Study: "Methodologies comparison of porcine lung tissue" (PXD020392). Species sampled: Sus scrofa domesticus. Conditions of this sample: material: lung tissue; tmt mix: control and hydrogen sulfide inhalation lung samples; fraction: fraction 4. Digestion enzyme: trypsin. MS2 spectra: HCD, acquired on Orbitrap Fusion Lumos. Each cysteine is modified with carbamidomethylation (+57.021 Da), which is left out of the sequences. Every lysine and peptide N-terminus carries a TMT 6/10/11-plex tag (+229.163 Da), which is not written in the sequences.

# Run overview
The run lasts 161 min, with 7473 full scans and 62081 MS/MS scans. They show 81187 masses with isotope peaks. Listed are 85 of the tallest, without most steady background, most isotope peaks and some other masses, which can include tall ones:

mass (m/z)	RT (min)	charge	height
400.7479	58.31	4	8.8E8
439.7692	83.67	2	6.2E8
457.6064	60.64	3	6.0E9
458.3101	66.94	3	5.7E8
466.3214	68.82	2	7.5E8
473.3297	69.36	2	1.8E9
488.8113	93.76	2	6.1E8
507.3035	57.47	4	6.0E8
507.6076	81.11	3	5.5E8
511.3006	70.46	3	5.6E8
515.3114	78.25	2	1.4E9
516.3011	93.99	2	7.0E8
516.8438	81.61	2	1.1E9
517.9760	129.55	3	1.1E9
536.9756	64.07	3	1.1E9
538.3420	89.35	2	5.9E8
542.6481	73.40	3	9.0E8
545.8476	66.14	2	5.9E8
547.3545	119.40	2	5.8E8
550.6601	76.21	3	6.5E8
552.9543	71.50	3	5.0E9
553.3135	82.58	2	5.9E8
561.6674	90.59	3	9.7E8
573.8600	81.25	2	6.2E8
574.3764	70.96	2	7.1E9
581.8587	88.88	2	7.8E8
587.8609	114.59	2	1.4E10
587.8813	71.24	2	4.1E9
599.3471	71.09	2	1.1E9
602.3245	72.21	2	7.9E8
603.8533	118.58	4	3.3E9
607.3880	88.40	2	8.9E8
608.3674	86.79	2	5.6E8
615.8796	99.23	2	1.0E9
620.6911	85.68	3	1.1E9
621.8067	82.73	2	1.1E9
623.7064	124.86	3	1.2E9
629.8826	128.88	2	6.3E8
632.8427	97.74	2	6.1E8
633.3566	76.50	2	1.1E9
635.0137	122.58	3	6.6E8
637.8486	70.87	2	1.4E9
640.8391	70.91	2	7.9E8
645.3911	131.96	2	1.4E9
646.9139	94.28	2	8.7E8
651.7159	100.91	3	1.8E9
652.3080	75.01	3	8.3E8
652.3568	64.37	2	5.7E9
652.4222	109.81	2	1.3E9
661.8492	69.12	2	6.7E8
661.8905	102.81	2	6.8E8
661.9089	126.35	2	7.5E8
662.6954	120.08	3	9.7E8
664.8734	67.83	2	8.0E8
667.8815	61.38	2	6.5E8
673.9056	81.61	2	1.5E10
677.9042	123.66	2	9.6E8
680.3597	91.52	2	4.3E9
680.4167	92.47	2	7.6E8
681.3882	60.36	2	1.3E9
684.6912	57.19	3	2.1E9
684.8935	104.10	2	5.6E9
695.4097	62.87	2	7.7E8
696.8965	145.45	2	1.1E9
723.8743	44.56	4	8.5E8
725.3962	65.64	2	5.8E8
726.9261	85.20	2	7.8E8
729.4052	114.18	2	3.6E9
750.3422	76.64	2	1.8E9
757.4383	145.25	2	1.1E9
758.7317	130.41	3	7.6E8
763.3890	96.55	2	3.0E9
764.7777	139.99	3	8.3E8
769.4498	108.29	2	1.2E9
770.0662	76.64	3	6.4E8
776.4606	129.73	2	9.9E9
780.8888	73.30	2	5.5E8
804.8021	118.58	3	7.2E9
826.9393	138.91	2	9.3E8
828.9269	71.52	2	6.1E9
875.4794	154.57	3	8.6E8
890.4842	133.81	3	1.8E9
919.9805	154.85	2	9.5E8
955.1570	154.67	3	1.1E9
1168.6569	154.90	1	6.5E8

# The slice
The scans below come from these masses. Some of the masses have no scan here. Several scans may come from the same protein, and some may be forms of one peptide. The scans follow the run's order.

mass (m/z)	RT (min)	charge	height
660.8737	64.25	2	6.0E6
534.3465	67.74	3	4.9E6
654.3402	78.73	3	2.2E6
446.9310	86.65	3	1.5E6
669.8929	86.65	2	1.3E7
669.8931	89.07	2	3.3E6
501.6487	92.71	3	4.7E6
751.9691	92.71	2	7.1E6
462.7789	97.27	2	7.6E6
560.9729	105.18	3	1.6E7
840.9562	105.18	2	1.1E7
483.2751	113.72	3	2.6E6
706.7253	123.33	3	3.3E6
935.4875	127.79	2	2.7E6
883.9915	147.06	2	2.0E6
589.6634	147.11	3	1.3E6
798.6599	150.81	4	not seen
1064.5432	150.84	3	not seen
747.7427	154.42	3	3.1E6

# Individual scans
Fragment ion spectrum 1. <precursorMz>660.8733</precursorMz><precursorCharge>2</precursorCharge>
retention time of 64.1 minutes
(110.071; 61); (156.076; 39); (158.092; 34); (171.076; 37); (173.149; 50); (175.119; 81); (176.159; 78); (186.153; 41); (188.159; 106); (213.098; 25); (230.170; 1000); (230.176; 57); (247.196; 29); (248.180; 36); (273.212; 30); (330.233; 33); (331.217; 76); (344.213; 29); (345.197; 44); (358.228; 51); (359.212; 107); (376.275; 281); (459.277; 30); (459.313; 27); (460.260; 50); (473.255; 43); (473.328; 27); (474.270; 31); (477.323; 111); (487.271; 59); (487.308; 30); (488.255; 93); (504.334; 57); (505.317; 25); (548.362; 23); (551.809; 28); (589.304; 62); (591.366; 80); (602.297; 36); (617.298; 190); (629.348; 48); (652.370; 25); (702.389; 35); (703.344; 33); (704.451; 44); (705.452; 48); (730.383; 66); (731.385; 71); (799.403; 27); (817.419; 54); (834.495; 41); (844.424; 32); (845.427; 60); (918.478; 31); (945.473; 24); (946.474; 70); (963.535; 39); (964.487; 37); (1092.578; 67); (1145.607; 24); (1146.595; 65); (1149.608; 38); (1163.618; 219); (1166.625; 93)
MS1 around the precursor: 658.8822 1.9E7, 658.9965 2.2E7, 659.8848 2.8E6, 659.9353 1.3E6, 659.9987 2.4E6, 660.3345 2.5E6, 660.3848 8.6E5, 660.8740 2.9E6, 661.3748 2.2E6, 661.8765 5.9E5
Candidate: EEELSQK
Est. probability: 99%
Fragment assignments: cleaved tag (230.170), y1 (376.275), b3 (617.298), b1 (359.212), b2 (488.255), y3 (591.366), a1 (331.217), b4 (730.383), a3 (589.304), y2 (504.334), b5 (817.419), a2 (460.260), y4 (704.451), y6-NH3++ (473.255), a4 (702.389), y2-NH3 (487.308), y4-NH3++ (344.213), b5-H2O (799.403), b6 (945.473)

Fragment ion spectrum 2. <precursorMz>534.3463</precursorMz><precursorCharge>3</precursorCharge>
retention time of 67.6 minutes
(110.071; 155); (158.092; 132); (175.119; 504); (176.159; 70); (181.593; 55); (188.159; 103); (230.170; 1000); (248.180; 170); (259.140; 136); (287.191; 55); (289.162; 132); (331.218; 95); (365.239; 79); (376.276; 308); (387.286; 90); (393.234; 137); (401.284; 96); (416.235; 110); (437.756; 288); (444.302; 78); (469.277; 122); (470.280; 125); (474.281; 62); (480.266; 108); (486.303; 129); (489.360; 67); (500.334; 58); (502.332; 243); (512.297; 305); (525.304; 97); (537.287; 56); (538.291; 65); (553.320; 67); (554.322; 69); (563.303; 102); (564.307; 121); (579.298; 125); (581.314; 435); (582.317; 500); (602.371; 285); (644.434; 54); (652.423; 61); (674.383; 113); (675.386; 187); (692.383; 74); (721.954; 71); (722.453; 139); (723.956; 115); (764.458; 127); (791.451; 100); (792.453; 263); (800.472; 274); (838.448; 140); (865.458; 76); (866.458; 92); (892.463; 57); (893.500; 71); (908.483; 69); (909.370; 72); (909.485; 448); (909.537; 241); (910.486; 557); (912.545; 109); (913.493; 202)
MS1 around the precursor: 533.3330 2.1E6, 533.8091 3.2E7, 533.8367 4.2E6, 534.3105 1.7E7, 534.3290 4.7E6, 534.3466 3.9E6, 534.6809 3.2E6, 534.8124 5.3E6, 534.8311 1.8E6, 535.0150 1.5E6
Candidate: TLKPTPEK
Est. probability: 90%
Fragment assignments: cleaved tag (230.170), y1 (376.276), y3 (602.371), y5 (800.472), b3++ (401.284), b1 (331.218), b2 (444.302), b5++ (500.334)
Another precursor seems to contribute: YSTPLTR, charge 2, m/z 533.81; its peaks: y1 (175.119), b2 (480.266), y4 (486.303), b3 (581.314), y6 (674.383), b5 (791.451)

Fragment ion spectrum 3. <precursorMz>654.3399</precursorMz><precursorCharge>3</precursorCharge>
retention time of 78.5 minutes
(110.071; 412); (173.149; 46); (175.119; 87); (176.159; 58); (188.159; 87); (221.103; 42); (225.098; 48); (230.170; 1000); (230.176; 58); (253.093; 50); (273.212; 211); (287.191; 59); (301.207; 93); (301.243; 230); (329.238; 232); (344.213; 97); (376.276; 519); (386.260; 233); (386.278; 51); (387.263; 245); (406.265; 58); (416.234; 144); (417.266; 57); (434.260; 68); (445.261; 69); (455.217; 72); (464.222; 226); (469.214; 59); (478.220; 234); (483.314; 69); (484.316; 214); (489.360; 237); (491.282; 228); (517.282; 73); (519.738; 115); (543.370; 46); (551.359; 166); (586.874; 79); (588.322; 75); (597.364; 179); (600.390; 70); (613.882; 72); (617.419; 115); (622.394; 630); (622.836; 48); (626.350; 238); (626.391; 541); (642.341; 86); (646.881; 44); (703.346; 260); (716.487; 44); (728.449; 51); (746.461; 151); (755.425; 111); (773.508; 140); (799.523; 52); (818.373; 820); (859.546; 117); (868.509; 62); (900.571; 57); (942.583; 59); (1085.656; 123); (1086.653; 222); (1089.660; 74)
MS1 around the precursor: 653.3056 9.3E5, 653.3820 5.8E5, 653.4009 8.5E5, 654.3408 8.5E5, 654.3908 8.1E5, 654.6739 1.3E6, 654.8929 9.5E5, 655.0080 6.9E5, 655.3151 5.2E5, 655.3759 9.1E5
Candidate: ADTADDHM[Oxidation]IEQIK
Est. probability: 99%
Fragment assignments: cleaved tag (230.170), b6 (818.373), y1 (376.276), imm. H (110.071), b5 (703.346), y2 (489.360), b7++ (478.220), a1 (273.212), y4 (746.461), b2 (416.234), y5 (859.546), y3 (617.419), b1 (301.207), b4 (588.322), b3 (517.282), y3-NH3 (600.390), y6-CH4SO (942.583), b7-H2O++ (469.214), y4-H2O (728.449)

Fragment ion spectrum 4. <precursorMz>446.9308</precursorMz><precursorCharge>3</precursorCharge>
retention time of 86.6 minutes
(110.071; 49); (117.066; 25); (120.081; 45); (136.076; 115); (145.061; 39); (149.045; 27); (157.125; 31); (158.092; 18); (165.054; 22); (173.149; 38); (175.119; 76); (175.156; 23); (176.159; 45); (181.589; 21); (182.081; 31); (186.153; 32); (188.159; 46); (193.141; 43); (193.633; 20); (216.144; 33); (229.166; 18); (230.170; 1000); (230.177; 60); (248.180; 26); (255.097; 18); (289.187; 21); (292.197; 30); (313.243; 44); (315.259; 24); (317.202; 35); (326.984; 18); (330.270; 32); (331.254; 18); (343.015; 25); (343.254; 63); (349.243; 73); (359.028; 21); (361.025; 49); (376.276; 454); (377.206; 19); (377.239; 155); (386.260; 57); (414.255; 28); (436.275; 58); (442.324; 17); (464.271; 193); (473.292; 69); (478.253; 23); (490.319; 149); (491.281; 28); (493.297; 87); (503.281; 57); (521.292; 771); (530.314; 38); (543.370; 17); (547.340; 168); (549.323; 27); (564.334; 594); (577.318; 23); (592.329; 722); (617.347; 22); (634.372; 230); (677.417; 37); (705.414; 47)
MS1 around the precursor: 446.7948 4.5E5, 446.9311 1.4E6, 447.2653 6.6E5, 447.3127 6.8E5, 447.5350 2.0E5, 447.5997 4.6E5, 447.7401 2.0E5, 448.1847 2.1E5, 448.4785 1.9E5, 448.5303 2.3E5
Candidate: FSGAISGNK
Est. probability: 99%
Fragment assignments: cleaved tag (230.170), b3 (521.292), b4 (592.329), a4 (564.334), y1 (376.276), y4 (634.372), b2 (464.271), y3 (547.340), b1 (377.239), y2 (490.319), a3 (493.297), a1 (349.243), y2-NH3 (473.292), a2 (436.275), b3-H2O (503.281), b5 (705.414), imm. F (120.081), int(SG) (145.061), y3-NH3 (530.314), a5 (677.417), int(SG-CO) (117.066), y4-NH3 (617.347)

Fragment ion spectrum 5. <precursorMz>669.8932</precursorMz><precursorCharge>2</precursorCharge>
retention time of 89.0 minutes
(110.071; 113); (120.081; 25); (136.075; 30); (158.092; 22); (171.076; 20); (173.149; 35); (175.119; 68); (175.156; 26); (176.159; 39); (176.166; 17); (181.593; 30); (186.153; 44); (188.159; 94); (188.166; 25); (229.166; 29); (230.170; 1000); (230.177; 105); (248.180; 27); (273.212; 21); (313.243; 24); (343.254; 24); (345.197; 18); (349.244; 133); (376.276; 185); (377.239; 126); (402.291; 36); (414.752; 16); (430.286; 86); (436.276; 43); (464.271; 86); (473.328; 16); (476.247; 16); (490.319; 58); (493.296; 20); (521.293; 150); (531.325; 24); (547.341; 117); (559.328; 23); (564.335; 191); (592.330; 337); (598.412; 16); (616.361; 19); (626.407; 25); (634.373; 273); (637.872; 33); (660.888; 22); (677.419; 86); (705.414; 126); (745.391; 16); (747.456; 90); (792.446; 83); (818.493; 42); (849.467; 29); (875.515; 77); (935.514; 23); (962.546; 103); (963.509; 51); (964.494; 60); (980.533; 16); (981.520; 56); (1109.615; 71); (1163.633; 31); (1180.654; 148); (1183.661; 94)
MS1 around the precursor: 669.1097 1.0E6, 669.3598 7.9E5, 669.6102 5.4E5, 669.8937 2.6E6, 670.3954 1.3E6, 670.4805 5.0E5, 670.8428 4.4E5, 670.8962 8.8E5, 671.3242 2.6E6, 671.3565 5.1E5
Same neutral mass as scan 4, at another charge, but 2 min later. Recurring here: scan 4's b2, b3, b4, b5, y1, y2, y3 and y4.
Candidate: FSGAISGNK
Est. probability: 99%
Fragment assignments: cleaved tag (230.170), b4 (592.330), y4 (634.373), a4 (564.335), y1 (376.276), b3 (521.293), a1 (349.244), b5 (705.414), b1 (377.239), y3 (547.341), y8 (962.546), y5 (747.456), b2 (464.271), a5 (677.419), b6 (792.446), y7 (875.515), y2 (490.319), b8 (963.509), a2 (436.276), y6 (818.493), b7 (849.467), imm. F (120.081), a8 (935.514), parent-H2O++ (660.888), a3 (493.296), y4-H2O (616.361)

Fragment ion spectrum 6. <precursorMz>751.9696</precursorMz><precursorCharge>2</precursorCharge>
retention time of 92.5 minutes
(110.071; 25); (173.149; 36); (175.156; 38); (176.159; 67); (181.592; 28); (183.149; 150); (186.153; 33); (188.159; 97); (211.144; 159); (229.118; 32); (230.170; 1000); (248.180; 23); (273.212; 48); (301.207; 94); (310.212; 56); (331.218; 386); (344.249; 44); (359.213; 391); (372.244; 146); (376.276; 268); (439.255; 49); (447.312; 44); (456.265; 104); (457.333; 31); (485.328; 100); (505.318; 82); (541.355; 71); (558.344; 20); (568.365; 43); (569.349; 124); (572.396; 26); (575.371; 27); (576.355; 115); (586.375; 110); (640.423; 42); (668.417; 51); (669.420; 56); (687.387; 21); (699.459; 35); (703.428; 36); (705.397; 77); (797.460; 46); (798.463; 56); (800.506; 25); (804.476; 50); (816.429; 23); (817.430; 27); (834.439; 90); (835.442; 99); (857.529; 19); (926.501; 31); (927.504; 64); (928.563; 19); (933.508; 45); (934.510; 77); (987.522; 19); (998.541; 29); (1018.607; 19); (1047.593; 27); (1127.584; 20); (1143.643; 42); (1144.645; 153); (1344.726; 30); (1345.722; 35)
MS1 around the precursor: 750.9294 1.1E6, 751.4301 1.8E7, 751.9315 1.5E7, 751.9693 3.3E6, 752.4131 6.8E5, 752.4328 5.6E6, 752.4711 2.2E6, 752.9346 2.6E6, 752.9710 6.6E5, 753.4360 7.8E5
Candidate: AALTITGAQAK
Est. probability: 99%
Fragment assignments: cleaved tag (230.170), y1 (376.276), b2 (372.244), b4 (586.375), b3 (485.328), b1 (301.207), y6 (804.476), a1 (273.212), a2 (344.249), y2 (447.312), b4-H2O (568.365), y5 (703.428), b5 (699.459), a3 (457.333), y3 (575.371), b6 (800.506), y3-NH3 (558.344), y8 (1018.607), b8 (928.563), b7 (857.529)
Another precursor seems to contribute: EPLVEEAEK, charge 2, m/z 751.43; its peaks: b2 (456.265), y2 (505.318), b3 (569.349), y3 (576.355), b4 (668.417), y4 (705.397), b5 (797.460), y5 (834.439), b6 (926.501), y6 (933.508), y8 (1143.643)

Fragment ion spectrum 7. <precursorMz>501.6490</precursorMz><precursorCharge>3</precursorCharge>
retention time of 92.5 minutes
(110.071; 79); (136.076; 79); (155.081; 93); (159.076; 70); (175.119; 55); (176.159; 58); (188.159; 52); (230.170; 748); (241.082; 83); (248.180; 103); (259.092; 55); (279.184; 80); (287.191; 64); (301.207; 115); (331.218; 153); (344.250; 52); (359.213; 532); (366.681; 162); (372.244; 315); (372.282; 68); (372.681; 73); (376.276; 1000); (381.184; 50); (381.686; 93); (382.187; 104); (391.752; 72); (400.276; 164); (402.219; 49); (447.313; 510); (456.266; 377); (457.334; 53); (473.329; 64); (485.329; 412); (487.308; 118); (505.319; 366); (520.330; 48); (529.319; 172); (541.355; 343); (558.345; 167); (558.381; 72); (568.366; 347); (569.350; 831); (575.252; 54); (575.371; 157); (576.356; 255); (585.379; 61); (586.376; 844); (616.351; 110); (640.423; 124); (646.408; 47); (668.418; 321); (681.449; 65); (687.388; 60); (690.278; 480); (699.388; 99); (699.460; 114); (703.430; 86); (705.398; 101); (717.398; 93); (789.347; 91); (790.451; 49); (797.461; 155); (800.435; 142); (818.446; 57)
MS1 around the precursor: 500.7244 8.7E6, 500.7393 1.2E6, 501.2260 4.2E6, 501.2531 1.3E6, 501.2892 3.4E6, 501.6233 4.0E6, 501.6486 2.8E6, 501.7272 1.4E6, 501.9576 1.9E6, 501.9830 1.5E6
Same neutral mass as scan 6, in a different charge state and at about the same time. Recurring here: scan 6's b2, b3, b4, b5, y1, y2, y3 and y5.
Candidate: AALTITGAQAK
Est. probability: 99%
Fragment assignments: y1 (376.276), b4 (586.376), cleaved tag (230.170), y2 (447.313), b3 (485.329), b4-H2O (568.366), b2 (372.244), y3-NH3 (558.345), y3 (575.371), b1 (301.207), b5 (699.460), y5 (703.430), a4 (558.381), b5-H2O (681.449), a3 (457.334), a2 (344.250), y4 (646.408)
Another precursor seems to contribute: EPLVEEAEK, charge 3, m/z 501.29; its peaks: b2 (456.266), y2 (505.319), b3 (569.350), y3 (576.356), b4 (668.418), y4 (705.398), b5 (797.461)

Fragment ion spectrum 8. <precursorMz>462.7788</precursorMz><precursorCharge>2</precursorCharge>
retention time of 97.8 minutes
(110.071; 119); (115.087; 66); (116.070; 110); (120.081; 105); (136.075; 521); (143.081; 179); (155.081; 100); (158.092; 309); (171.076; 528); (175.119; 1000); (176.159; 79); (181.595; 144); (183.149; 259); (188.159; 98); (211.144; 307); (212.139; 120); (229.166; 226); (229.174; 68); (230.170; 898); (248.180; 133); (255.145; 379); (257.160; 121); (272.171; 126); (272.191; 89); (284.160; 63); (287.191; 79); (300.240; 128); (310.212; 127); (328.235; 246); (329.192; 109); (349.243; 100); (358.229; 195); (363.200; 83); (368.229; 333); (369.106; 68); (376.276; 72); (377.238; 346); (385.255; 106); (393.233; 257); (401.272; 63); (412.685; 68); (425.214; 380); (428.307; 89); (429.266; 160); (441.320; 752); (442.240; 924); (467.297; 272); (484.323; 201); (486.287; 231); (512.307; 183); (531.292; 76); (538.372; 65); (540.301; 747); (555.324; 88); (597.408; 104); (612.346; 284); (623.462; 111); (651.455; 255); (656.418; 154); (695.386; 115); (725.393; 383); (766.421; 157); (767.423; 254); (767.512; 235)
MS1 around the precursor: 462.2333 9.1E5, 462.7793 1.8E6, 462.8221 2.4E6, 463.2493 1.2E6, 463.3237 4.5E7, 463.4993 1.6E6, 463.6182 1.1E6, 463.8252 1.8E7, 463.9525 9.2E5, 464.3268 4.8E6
Candidate: unknown

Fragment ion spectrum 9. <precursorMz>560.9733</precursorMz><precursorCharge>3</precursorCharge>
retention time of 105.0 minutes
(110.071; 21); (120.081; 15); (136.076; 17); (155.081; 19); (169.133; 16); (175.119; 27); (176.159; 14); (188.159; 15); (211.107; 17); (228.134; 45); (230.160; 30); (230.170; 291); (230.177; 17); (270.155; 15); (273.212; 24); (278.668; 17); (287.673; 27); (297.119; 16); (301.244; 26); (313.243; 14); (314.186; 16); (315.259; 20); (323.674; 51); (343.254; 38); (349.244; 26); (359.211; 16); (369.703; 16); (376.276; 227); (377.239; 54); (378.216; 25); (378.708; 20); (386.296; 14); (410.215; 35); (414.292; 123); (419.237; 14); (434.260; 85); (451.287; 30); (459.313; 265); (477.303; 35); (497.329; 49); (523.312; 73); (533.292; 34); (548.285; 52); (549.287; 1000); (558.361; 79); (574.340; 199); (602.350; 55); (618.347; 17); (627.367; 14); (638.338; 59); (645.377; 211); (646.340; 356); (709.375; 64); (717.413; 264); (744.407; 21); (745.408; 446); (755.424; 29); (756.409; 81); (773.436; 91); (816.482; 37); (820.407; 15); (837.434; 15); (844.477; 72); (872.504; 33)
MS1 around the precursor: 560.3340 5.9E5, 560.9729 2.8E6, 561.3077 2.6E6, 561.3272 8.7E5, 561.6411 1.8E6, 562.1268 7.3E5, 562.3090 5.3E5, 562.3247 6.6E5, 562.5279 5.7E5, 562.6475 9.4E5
Candidate: FGDPVVQADM[Oxidation]K
Est. probability: 99%
Fragment assignments: b3 (549.287), b5 (745.408), b4 (646.340), cleaved tag (230.170), y2-CH4SO (459.313), a5 (717.413), y1 (376.276), y4-CH4SO (645.377), y3-CH4SO (574.340), y5-CH4SO (773.436), b2 (434.260), y2 (523.312), b6 (844.477), y4 (709.375), y3 (638.338), b1 (377.239), int(VQ) (228.134), a6 (816.482), y5-H2O++ (410.215), y6-CH4SO (872.504), a1 (349.244), a4 (618.347), y5 (837.434), y5-NH3 (820.407), imm. F (120.081)

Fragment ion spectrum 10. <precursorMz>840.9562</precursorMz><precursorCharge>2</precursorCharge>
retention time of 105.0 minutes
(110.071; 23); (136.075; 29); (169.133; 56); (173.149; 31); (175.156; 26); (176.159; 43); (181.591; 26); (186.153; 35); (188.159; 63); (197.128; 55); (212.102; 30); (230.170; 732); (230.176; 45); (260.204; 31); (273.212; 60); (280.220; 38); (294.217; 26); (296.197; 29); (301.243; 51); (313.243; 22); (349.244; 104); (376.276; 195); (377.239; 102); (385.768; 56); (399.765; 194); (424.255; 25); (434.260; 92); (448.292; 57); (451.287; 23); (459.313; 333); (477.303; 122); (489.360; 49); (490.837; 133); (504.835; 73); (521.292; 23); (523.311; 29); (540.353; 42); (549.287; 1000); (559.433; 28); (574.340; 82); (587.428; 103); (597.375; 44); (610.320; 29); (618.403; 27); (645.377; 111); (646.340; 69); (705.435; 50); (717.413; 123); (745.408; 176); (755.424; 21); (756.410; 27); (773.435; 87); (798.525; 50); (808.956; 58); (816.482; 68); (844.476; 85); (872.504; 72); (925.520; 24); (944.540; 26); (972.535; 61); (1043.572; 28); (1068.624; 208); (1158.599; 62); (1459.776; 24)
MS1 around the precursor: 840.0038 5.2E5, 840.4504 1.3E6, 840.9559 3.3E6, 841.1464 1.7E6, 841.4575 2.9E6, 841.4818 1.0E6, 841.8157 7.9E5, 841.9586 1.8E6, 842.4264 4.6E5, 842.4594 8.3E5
Same neutral mass as scan 9, in a different charge state and at about the same time. The peaks in common include that scan's b1, b2, b3, b4, b5, b6, y1 and y2.
Candidate: FGDPVVQADM[Oxidation]K
Est. probability: 99%
Fragment assignments: b3 (549.287), cleaved tag (230.170), y2-CH4SO (459.313), y8-CH4SO (1068.624), y1 (376.276), b5 (745.408), a5 (717.413), y4-CH4SO (645.377), a1 (349.244), b1 (377.239), b2 (434.260), y5-CH4SO (773.435), b6 (844.476), y3-CH4SO (574.340), y6-CH4SO (872.504), b4 (646.340), a6 (816.482), b9 (1158.599), b7 (972.535), parent-CH4SO++ (808.956), int(PVVQAD) (610.320), int(PVV) (296.197), y2 (523.311), b8 (1043.572), a7 (944.540), int(PVVQ) (424.255), a3 (521.292)
Another precursor seems to contribute: KPNPLANTNTSGYSELK, charge 3, m/z 841.15; its peaks: y2 (489.360), y3 (618.403), y4 (705.435), b3 (798.525), y6 (925.520)

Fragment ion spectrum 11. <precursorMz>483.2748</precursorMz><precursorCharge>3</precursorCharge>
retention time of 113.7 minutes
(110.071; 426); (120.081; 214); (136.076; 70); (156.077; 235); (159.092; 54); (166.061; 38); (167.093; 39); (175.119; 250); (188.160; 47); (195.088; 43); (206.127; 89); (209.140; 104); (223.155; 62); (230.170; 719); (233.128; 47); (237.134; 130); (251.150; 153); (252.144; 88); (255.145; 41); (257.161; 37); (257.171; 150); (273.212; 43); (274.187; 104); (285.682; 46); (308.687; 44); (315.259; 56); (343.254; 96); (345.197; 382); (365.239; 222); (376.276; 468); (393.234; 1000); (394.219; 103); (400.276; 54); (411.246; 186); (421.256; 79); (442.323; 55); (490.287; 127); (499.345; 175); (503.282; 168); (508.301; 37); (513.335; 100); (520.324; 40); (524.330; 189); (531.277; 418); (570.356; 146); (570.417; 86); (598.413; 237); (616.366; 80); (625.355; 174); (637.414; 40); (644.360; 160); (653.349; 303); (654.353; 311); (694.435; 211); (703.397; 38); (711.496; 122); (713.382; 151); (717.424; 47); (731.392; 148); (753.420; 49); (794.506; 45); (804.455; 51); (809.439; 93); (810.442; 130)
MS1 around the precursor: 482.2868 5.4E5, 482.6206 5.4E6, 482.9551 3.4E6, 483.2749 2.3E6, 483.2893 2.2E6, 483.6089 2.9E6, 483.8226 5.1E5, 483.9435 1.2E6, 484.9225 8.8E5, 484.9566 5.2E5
Candidate: DWISFGHK
Est. probability: 99%
Fragment assignments: cleaved tag (230.170), y1 (376.276), imm. H (110.071), b2 (531.277), b1 (345.197), imm. F (120.081), a2 (503.282), b3 (644.360), b4-H2O (713.382), y2++ (257.171), b4 (731.392), y3 (570.356), y5-NH3++ (394.219), y2 (513.335), a3 (616.366), imm. W (159.092), y5 (804.455), y4 (717.424), y3++ (285.682), a4 (703.397)
Another precursor seems to contribute: YPYVGILHVR, charge 3, m/z 482.62; its peaks: y1 (175.119), y2 (274.187), y3 (411.246), b2 (490.287), y4 (524.330), y5 (637.414), b3 (653.349), y6 (694.435), b5 (809.439)

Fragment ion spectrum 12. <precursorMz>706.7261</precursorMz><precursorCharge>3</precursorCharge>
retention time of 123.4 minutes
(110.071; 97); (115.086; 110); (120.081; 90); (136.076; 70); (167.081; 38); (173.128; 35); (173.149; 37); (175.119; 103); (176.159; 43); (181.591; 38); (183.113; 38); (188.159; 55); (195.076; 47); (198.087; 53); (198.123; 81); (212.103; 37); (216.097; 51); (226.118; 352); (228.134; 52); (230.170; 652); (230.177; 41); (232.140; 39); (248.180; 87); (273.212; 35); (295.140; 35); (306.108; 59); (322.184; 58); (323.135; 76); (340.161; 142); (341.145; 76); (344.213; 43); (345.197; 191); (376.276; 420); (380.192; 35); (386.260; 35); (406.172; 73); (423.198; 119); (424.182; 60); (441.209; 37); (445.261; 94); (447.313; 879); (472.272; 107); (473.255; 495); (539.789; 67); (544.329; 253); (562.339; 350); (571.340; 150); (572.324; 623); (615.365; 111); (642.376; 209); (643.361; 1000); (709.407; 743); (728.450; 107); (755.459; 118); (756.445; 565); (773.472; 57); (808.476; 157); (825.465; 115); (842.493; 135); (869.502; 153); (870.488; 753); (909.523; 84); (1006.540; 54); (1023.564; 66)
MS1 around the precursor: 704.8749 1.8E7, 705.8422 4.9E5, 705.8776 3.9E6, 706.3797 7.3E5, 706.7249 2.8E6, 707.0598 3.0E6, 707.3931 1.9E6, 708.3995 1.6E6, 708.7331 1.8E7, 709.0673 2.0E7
Candidate: N[Deamidated]QVALNPQNTVFDAK
Est. probability: 98%
Fragment assignments: b4 (643.361), y2 (447.313), b6 (870.488), y4 (709.407), cleaved tag (230.170), b3 (572.324), b5 (756.445), b2 (473.255), y1 (376.276), int(PQ) (226.118), y3 (562.339), a3 (544.329), b1 (345.197), y5 (808.476), int(NPQ) (340.161), a6 (842.493), a4 (615.365), a5 (728.450), a2 (445.261), imm. F (120.081), y6 (909.523), int(PQ-CO) (198.123), y7 (1023.564), y7-NH3 (1006.540), int(NT-H2O) (198.087), int(QV) (228.134), int(NT) (216.097), int(NP) (212.103), int(PQNT) (441.209)

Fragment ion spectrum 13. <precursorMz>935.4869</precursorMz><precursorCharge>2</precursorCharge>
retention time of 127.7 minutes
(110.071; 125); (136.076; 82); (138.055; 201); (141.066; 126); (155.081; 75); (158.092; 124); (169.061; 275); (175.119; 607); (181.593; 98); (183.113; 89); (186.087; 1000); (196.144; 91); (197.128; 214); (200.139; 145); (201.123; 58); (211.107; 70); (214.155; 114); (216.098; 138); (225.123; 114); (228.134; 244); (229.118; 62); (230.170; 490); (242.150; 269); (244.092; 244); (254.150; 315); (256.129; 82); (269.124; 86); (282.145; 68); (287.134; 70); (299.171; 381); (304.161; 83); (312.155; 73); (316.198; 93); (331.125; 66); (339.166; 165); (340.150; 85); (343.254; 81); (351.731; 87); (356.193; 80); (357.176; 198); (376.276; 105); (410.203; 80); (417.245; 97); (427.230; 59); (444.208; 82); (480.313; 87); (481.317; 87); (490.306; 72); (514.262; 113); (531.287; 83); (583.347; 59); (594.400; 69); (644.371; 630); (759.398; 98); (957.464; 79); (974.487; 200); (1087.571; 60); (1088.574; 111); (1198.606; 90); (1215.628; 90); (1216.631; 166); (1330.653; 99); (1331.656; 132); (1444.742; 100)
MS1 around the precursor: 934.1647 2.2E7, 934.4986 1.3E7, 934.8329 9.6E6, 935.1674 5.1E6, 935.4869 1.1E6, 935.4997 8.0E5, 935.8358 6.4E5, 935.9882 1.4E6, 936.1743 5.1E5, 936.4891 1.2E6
Candidate: unknown

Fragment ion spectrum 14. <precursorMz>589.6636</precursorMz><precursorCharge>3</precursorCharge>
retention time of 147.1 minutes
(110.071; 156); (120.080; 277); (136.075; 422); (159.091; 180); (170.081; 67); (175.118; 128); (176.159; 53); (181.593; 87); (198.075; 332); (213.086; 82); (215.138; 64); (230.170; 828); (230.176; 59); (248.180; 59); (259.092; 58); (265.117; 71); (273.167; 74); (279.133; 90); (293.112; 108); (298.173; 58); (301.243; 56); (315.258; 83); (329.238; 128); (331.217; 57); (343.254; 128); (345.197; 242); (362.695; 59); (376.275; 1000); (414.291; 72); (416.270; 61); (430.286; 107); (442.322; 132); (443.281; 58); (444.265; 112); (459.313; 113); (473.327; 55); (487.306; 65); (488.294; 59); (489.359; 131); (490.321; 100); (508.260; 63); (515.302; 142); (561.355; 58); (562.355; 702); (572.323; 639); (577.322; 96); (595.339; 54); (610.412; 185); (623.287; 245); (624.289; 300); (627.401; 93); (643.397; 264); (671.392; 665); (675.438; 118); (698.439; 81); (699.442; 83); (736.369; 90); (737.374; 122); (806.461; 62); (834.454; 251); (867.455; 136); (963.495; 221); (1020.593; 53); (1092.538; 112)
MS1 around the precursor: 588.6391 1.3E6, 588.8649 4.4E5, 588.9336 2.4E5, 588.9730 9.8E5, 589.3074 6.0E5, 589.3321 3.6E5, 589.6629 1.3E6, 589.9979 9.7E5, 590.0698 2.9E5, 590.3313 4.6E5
Candidate: DVAGVYEEIWK
Est. probability: 99%
Fragment assignments: y1 (376.275), cleaved tag (230.170), y2 (562.355), b5 (671.392), b4 (572.323), imm. Y (136.075), a5 (643.397), b6 (834.454), b1 (345.197), b7 (963.495), imm. W (159.091), b3 (515.302), y3 (675.438), b2 (444.265), b8 (1092.538), int(YE) (293.112), y2-NH3++ (273.167), int(YE-CO) (265.117), a3 (487.306), a6 (806.461), a2 (416.270), int(EE) (259.092)

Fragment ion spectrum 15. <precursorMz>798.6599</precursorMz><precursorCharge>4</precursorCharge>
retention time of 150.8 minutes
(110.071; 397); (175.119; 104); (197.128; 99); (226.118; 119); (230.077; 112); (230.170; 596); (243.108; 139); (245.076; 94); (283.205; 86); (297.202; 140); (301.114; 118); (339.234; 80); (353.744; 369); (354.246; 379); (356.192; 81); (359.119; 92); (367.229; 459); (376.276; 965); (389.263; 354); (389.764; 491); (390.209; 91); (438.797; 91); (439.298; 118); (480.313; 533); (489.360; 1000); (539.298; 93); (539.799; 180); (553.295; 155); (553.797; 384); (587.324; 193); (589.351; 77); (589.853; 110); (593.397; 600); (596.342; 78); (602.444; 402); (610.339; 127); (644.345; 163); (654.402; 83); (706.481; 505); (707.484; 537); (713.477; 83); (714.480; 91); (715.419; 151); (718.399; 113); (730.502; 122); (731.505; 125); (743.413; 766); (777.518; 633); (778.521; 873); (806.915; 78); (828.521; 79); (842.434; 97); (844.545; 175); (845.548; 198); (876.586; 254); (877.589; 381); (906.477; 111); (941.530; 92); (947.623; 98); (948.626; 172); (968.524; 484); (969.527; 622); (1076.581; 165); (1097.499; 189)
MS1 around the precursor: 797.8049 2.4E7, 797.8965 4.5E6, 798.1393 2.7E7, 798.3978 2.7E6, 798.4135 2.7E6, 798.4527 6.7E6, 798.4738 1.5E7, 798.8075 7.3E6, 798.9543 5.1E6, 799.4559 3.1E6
Candidate: EIAEAYLGHPVSN[Deamidated]AVITVPAYFNDSQR
Est. probability: 30%
Could also be: another sequence or form, 70%
Fragment assignments: b5 (743.413), cleaved tag (230.170), imm. H (110.071), y9 (1097.499), b8 (1076.581), a5 (715.419), b6 (906.477), y1 (175.119), y3 (390.209)

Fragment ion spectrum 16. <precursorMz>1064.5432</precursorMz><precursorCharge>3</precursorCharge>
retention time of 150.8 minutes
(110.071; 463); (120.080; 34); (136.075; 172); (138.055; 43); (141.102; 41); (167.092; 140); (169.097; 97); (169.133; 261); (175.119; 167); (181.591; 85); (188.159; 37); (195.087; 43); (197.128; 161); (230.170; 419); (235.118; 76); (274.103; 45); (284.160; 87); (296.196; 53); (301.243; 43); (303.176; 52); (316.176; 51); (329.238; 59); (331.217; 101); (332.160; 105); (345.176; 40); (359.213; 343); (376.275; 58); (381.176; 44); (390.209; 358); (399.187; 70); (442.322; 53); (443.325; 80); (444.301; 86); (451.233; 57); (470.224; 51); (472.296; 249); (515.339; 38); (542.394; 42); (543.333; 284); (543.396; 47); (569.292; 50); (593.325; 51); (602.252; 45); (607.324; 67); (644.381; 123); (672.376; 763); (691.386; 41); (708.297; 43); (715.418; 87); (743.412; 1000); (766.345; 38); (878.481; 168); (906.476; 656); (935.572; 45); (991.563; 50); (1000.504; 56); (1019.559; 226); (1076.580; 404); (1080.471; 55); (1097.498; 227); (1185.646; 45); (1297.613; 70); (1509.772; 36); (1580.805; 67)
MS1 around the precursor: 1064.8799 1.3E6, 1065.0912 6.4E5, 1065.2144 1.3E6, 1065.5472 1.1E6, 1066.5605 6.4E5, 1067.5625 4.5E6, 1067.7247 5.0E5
Candidate: EIAEAYLGHPVSN[Deamidated]AVITVPAYFNDSQR
Est. probability: 85%
Could also be: another sequence or form, 15%
Fragment assignments: b5 (743.412), b4 (672.376), b6 (906.476), imm. H (110.071), cleaved tag (230.170), b8 (1076.580), y3 (390.209), b1 (359.213), b3 (543.333), int(PV-CO) (169.133), b2 (472.296), y9 (1097.498), b7 (1019.559), imm. Y (136.075), a6 (878.481), y1 (175.119), int(PV) (197.128), int(GH-CO) (167.092), a4 (644.381), int(PAY) (332.160), a1 (331.217), int(PA) (169.097), a5 (715.418), int(PVS) (284.160), a2 (444.301), int(HP) (235.118), int(PVSN[Deamidated]) (399.187), y11 (1297.613), b9++ (607.324), y14 (1580.805), y9-NH3 (1080.471), y2 (303.176), int(PVSN[Deamidated]A) (470.224), a7 (991.563), int(PVSN[Deamidated]AV) (569.292), y5-NH3 (602.252), int(SN[Deamidated]A) (274.103), int(GH) (195.087), int(PAYFND) (708.297), int(PA-CO) (141.102), a3 (515.339), y6 (766.345), y13 (1509.772), imm. F (120.080)

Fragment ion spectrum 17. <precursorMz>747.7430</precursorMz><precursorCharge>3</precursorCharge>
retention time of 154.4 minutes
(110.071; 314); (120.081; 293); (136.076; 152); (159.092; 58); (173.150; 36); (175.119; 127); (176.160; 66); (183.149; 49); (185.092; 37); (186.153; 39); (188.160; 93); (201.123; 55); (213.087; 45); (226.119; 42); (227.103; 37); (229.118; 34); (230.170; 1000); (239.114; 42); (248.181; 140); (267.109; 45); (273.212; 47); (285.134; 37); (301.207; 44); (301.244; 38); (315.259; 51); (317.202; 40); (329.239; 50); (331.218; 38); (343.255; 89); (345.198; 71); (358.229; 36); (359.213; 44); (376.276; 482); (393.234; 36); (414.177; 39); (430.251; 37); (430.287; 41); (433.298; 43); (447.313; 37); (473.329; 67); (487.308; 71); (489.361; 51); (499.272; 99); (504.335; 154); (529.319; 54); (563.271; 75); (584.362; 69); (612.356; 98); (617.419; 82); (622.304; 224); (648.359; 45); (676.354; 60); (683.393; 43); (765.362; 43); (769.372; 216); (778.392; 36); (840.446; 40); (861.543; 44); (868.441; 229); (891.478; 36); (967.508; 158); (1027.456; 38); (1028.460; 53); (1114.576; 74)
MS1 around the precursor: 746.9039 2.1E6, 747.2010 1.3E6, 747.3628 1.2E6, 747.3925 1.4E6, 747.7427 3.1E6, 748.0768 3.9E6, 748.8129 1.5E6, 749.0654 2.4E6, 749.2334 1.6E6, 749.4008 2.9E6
Candidate: YNDFVVFHEMLLQK
Est. probability: 99%
Fragment assignments: cleaved tag (230.170), y1 (376.276), imm. H (110.071), imm. F (120.081), b5 (868.441), b3 (622.304), b4 (769.372), b6 (967.508), y2 (504.335), imm. Y (136.076), y3 (617.419), b7 (1114.576), y2-NH3 (487.308), int(HE) (267.109), y5 (861.543), int(HE-CO) (239.114), a5 (840.446), int(FHE) (414.177), int(FH) (285.134), b1 (393.234)

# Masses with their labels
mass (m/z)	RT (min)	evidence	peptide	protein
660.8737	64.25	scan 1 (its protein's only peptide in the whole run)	EEELSQK	THUMPD2 (rests on one peptide)
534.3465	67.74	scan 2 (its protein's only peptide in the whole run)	TLKPTPEK	Integrin alpha-8 Isoform 1 preproprotein (A0A480NKP9) (rests on one peptide)
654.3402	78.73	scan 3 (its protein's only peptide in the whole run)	ADTADDHM[Oxidation]IEQIK	DHRS1 (rests on one peptide)
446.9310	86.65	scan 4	FSGAISGNK	Ig-like domain-containing protein (A0A8D0VZ39)
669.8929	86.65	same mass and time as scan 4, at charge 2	FSGAISGNK	Ig-like domain-containing protein (A0A8D0VZ39)
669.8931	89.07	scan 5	FSGAISGNK	Ig-like domain-containing protein (A0A8D0VZ39)
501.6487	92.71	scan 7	AALTITGAQAK	Ig-like domain-containing protein (A0A8D0VZ39)
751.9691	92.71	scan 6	AALTITGAQAK	Ig-like domain-containing protein (A0A8D0VZ39)
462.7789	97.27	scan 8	unassigned	-
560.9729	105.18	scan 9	FGDPVVQADM[Oxidation]K	HSPA1B
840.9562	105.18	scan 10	FGDPVVQADM[Oxidation]K	HSPA1B
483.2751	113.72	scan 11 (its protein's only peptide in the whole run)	DWISFGHK	Uncharacterized protein (A0A4X1U1Z1) (rests on one peptide)
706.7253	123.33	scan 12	N[Deamidated]QVALNPQNTVFDAK	HSPA1B (or a close relative)
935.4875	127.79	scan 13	unassigned	-
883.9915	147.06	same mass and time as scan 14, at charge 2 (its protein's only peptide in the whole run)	DVAGVYEEIWK	MAMDC2 (rests on one peptide)
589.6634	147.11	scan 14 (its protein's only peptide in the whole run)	DVAGVYEEIWK	MAMDC2 (rests on one peptide)
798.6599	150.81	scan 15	EIAEAYLGHPVSN[Deamidated]AVITVPAYFNDSQR (only a guess)	HSPA1B, if the peptide is right
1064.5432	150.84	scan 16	EIAEAYLGHPVSN[Deamidated]AVITVPAYFNDSQR	HSPA1B
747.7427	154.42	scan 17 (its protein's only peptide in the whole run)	YNDFVVFHEMLLQK	SNX8 (rests on one peptide)

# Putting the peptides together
- Scans 4, 5, 6 and 7: 2 peptides of Ig-like domain-containing protein (A0A8D0VZ39). These scans cover residues 118-137 of its 156 residues.
- Scans 9, 10, 12 and 16: 3 peptides of Heat shock 70 kDa protein 1B (HSPA1B, Q6S4N2). These scans cover residues 57-71, 78-88 and 129-155 of its 641 residues. 1 of the peptides could also come from a close relative. Scan 15 may belong here too.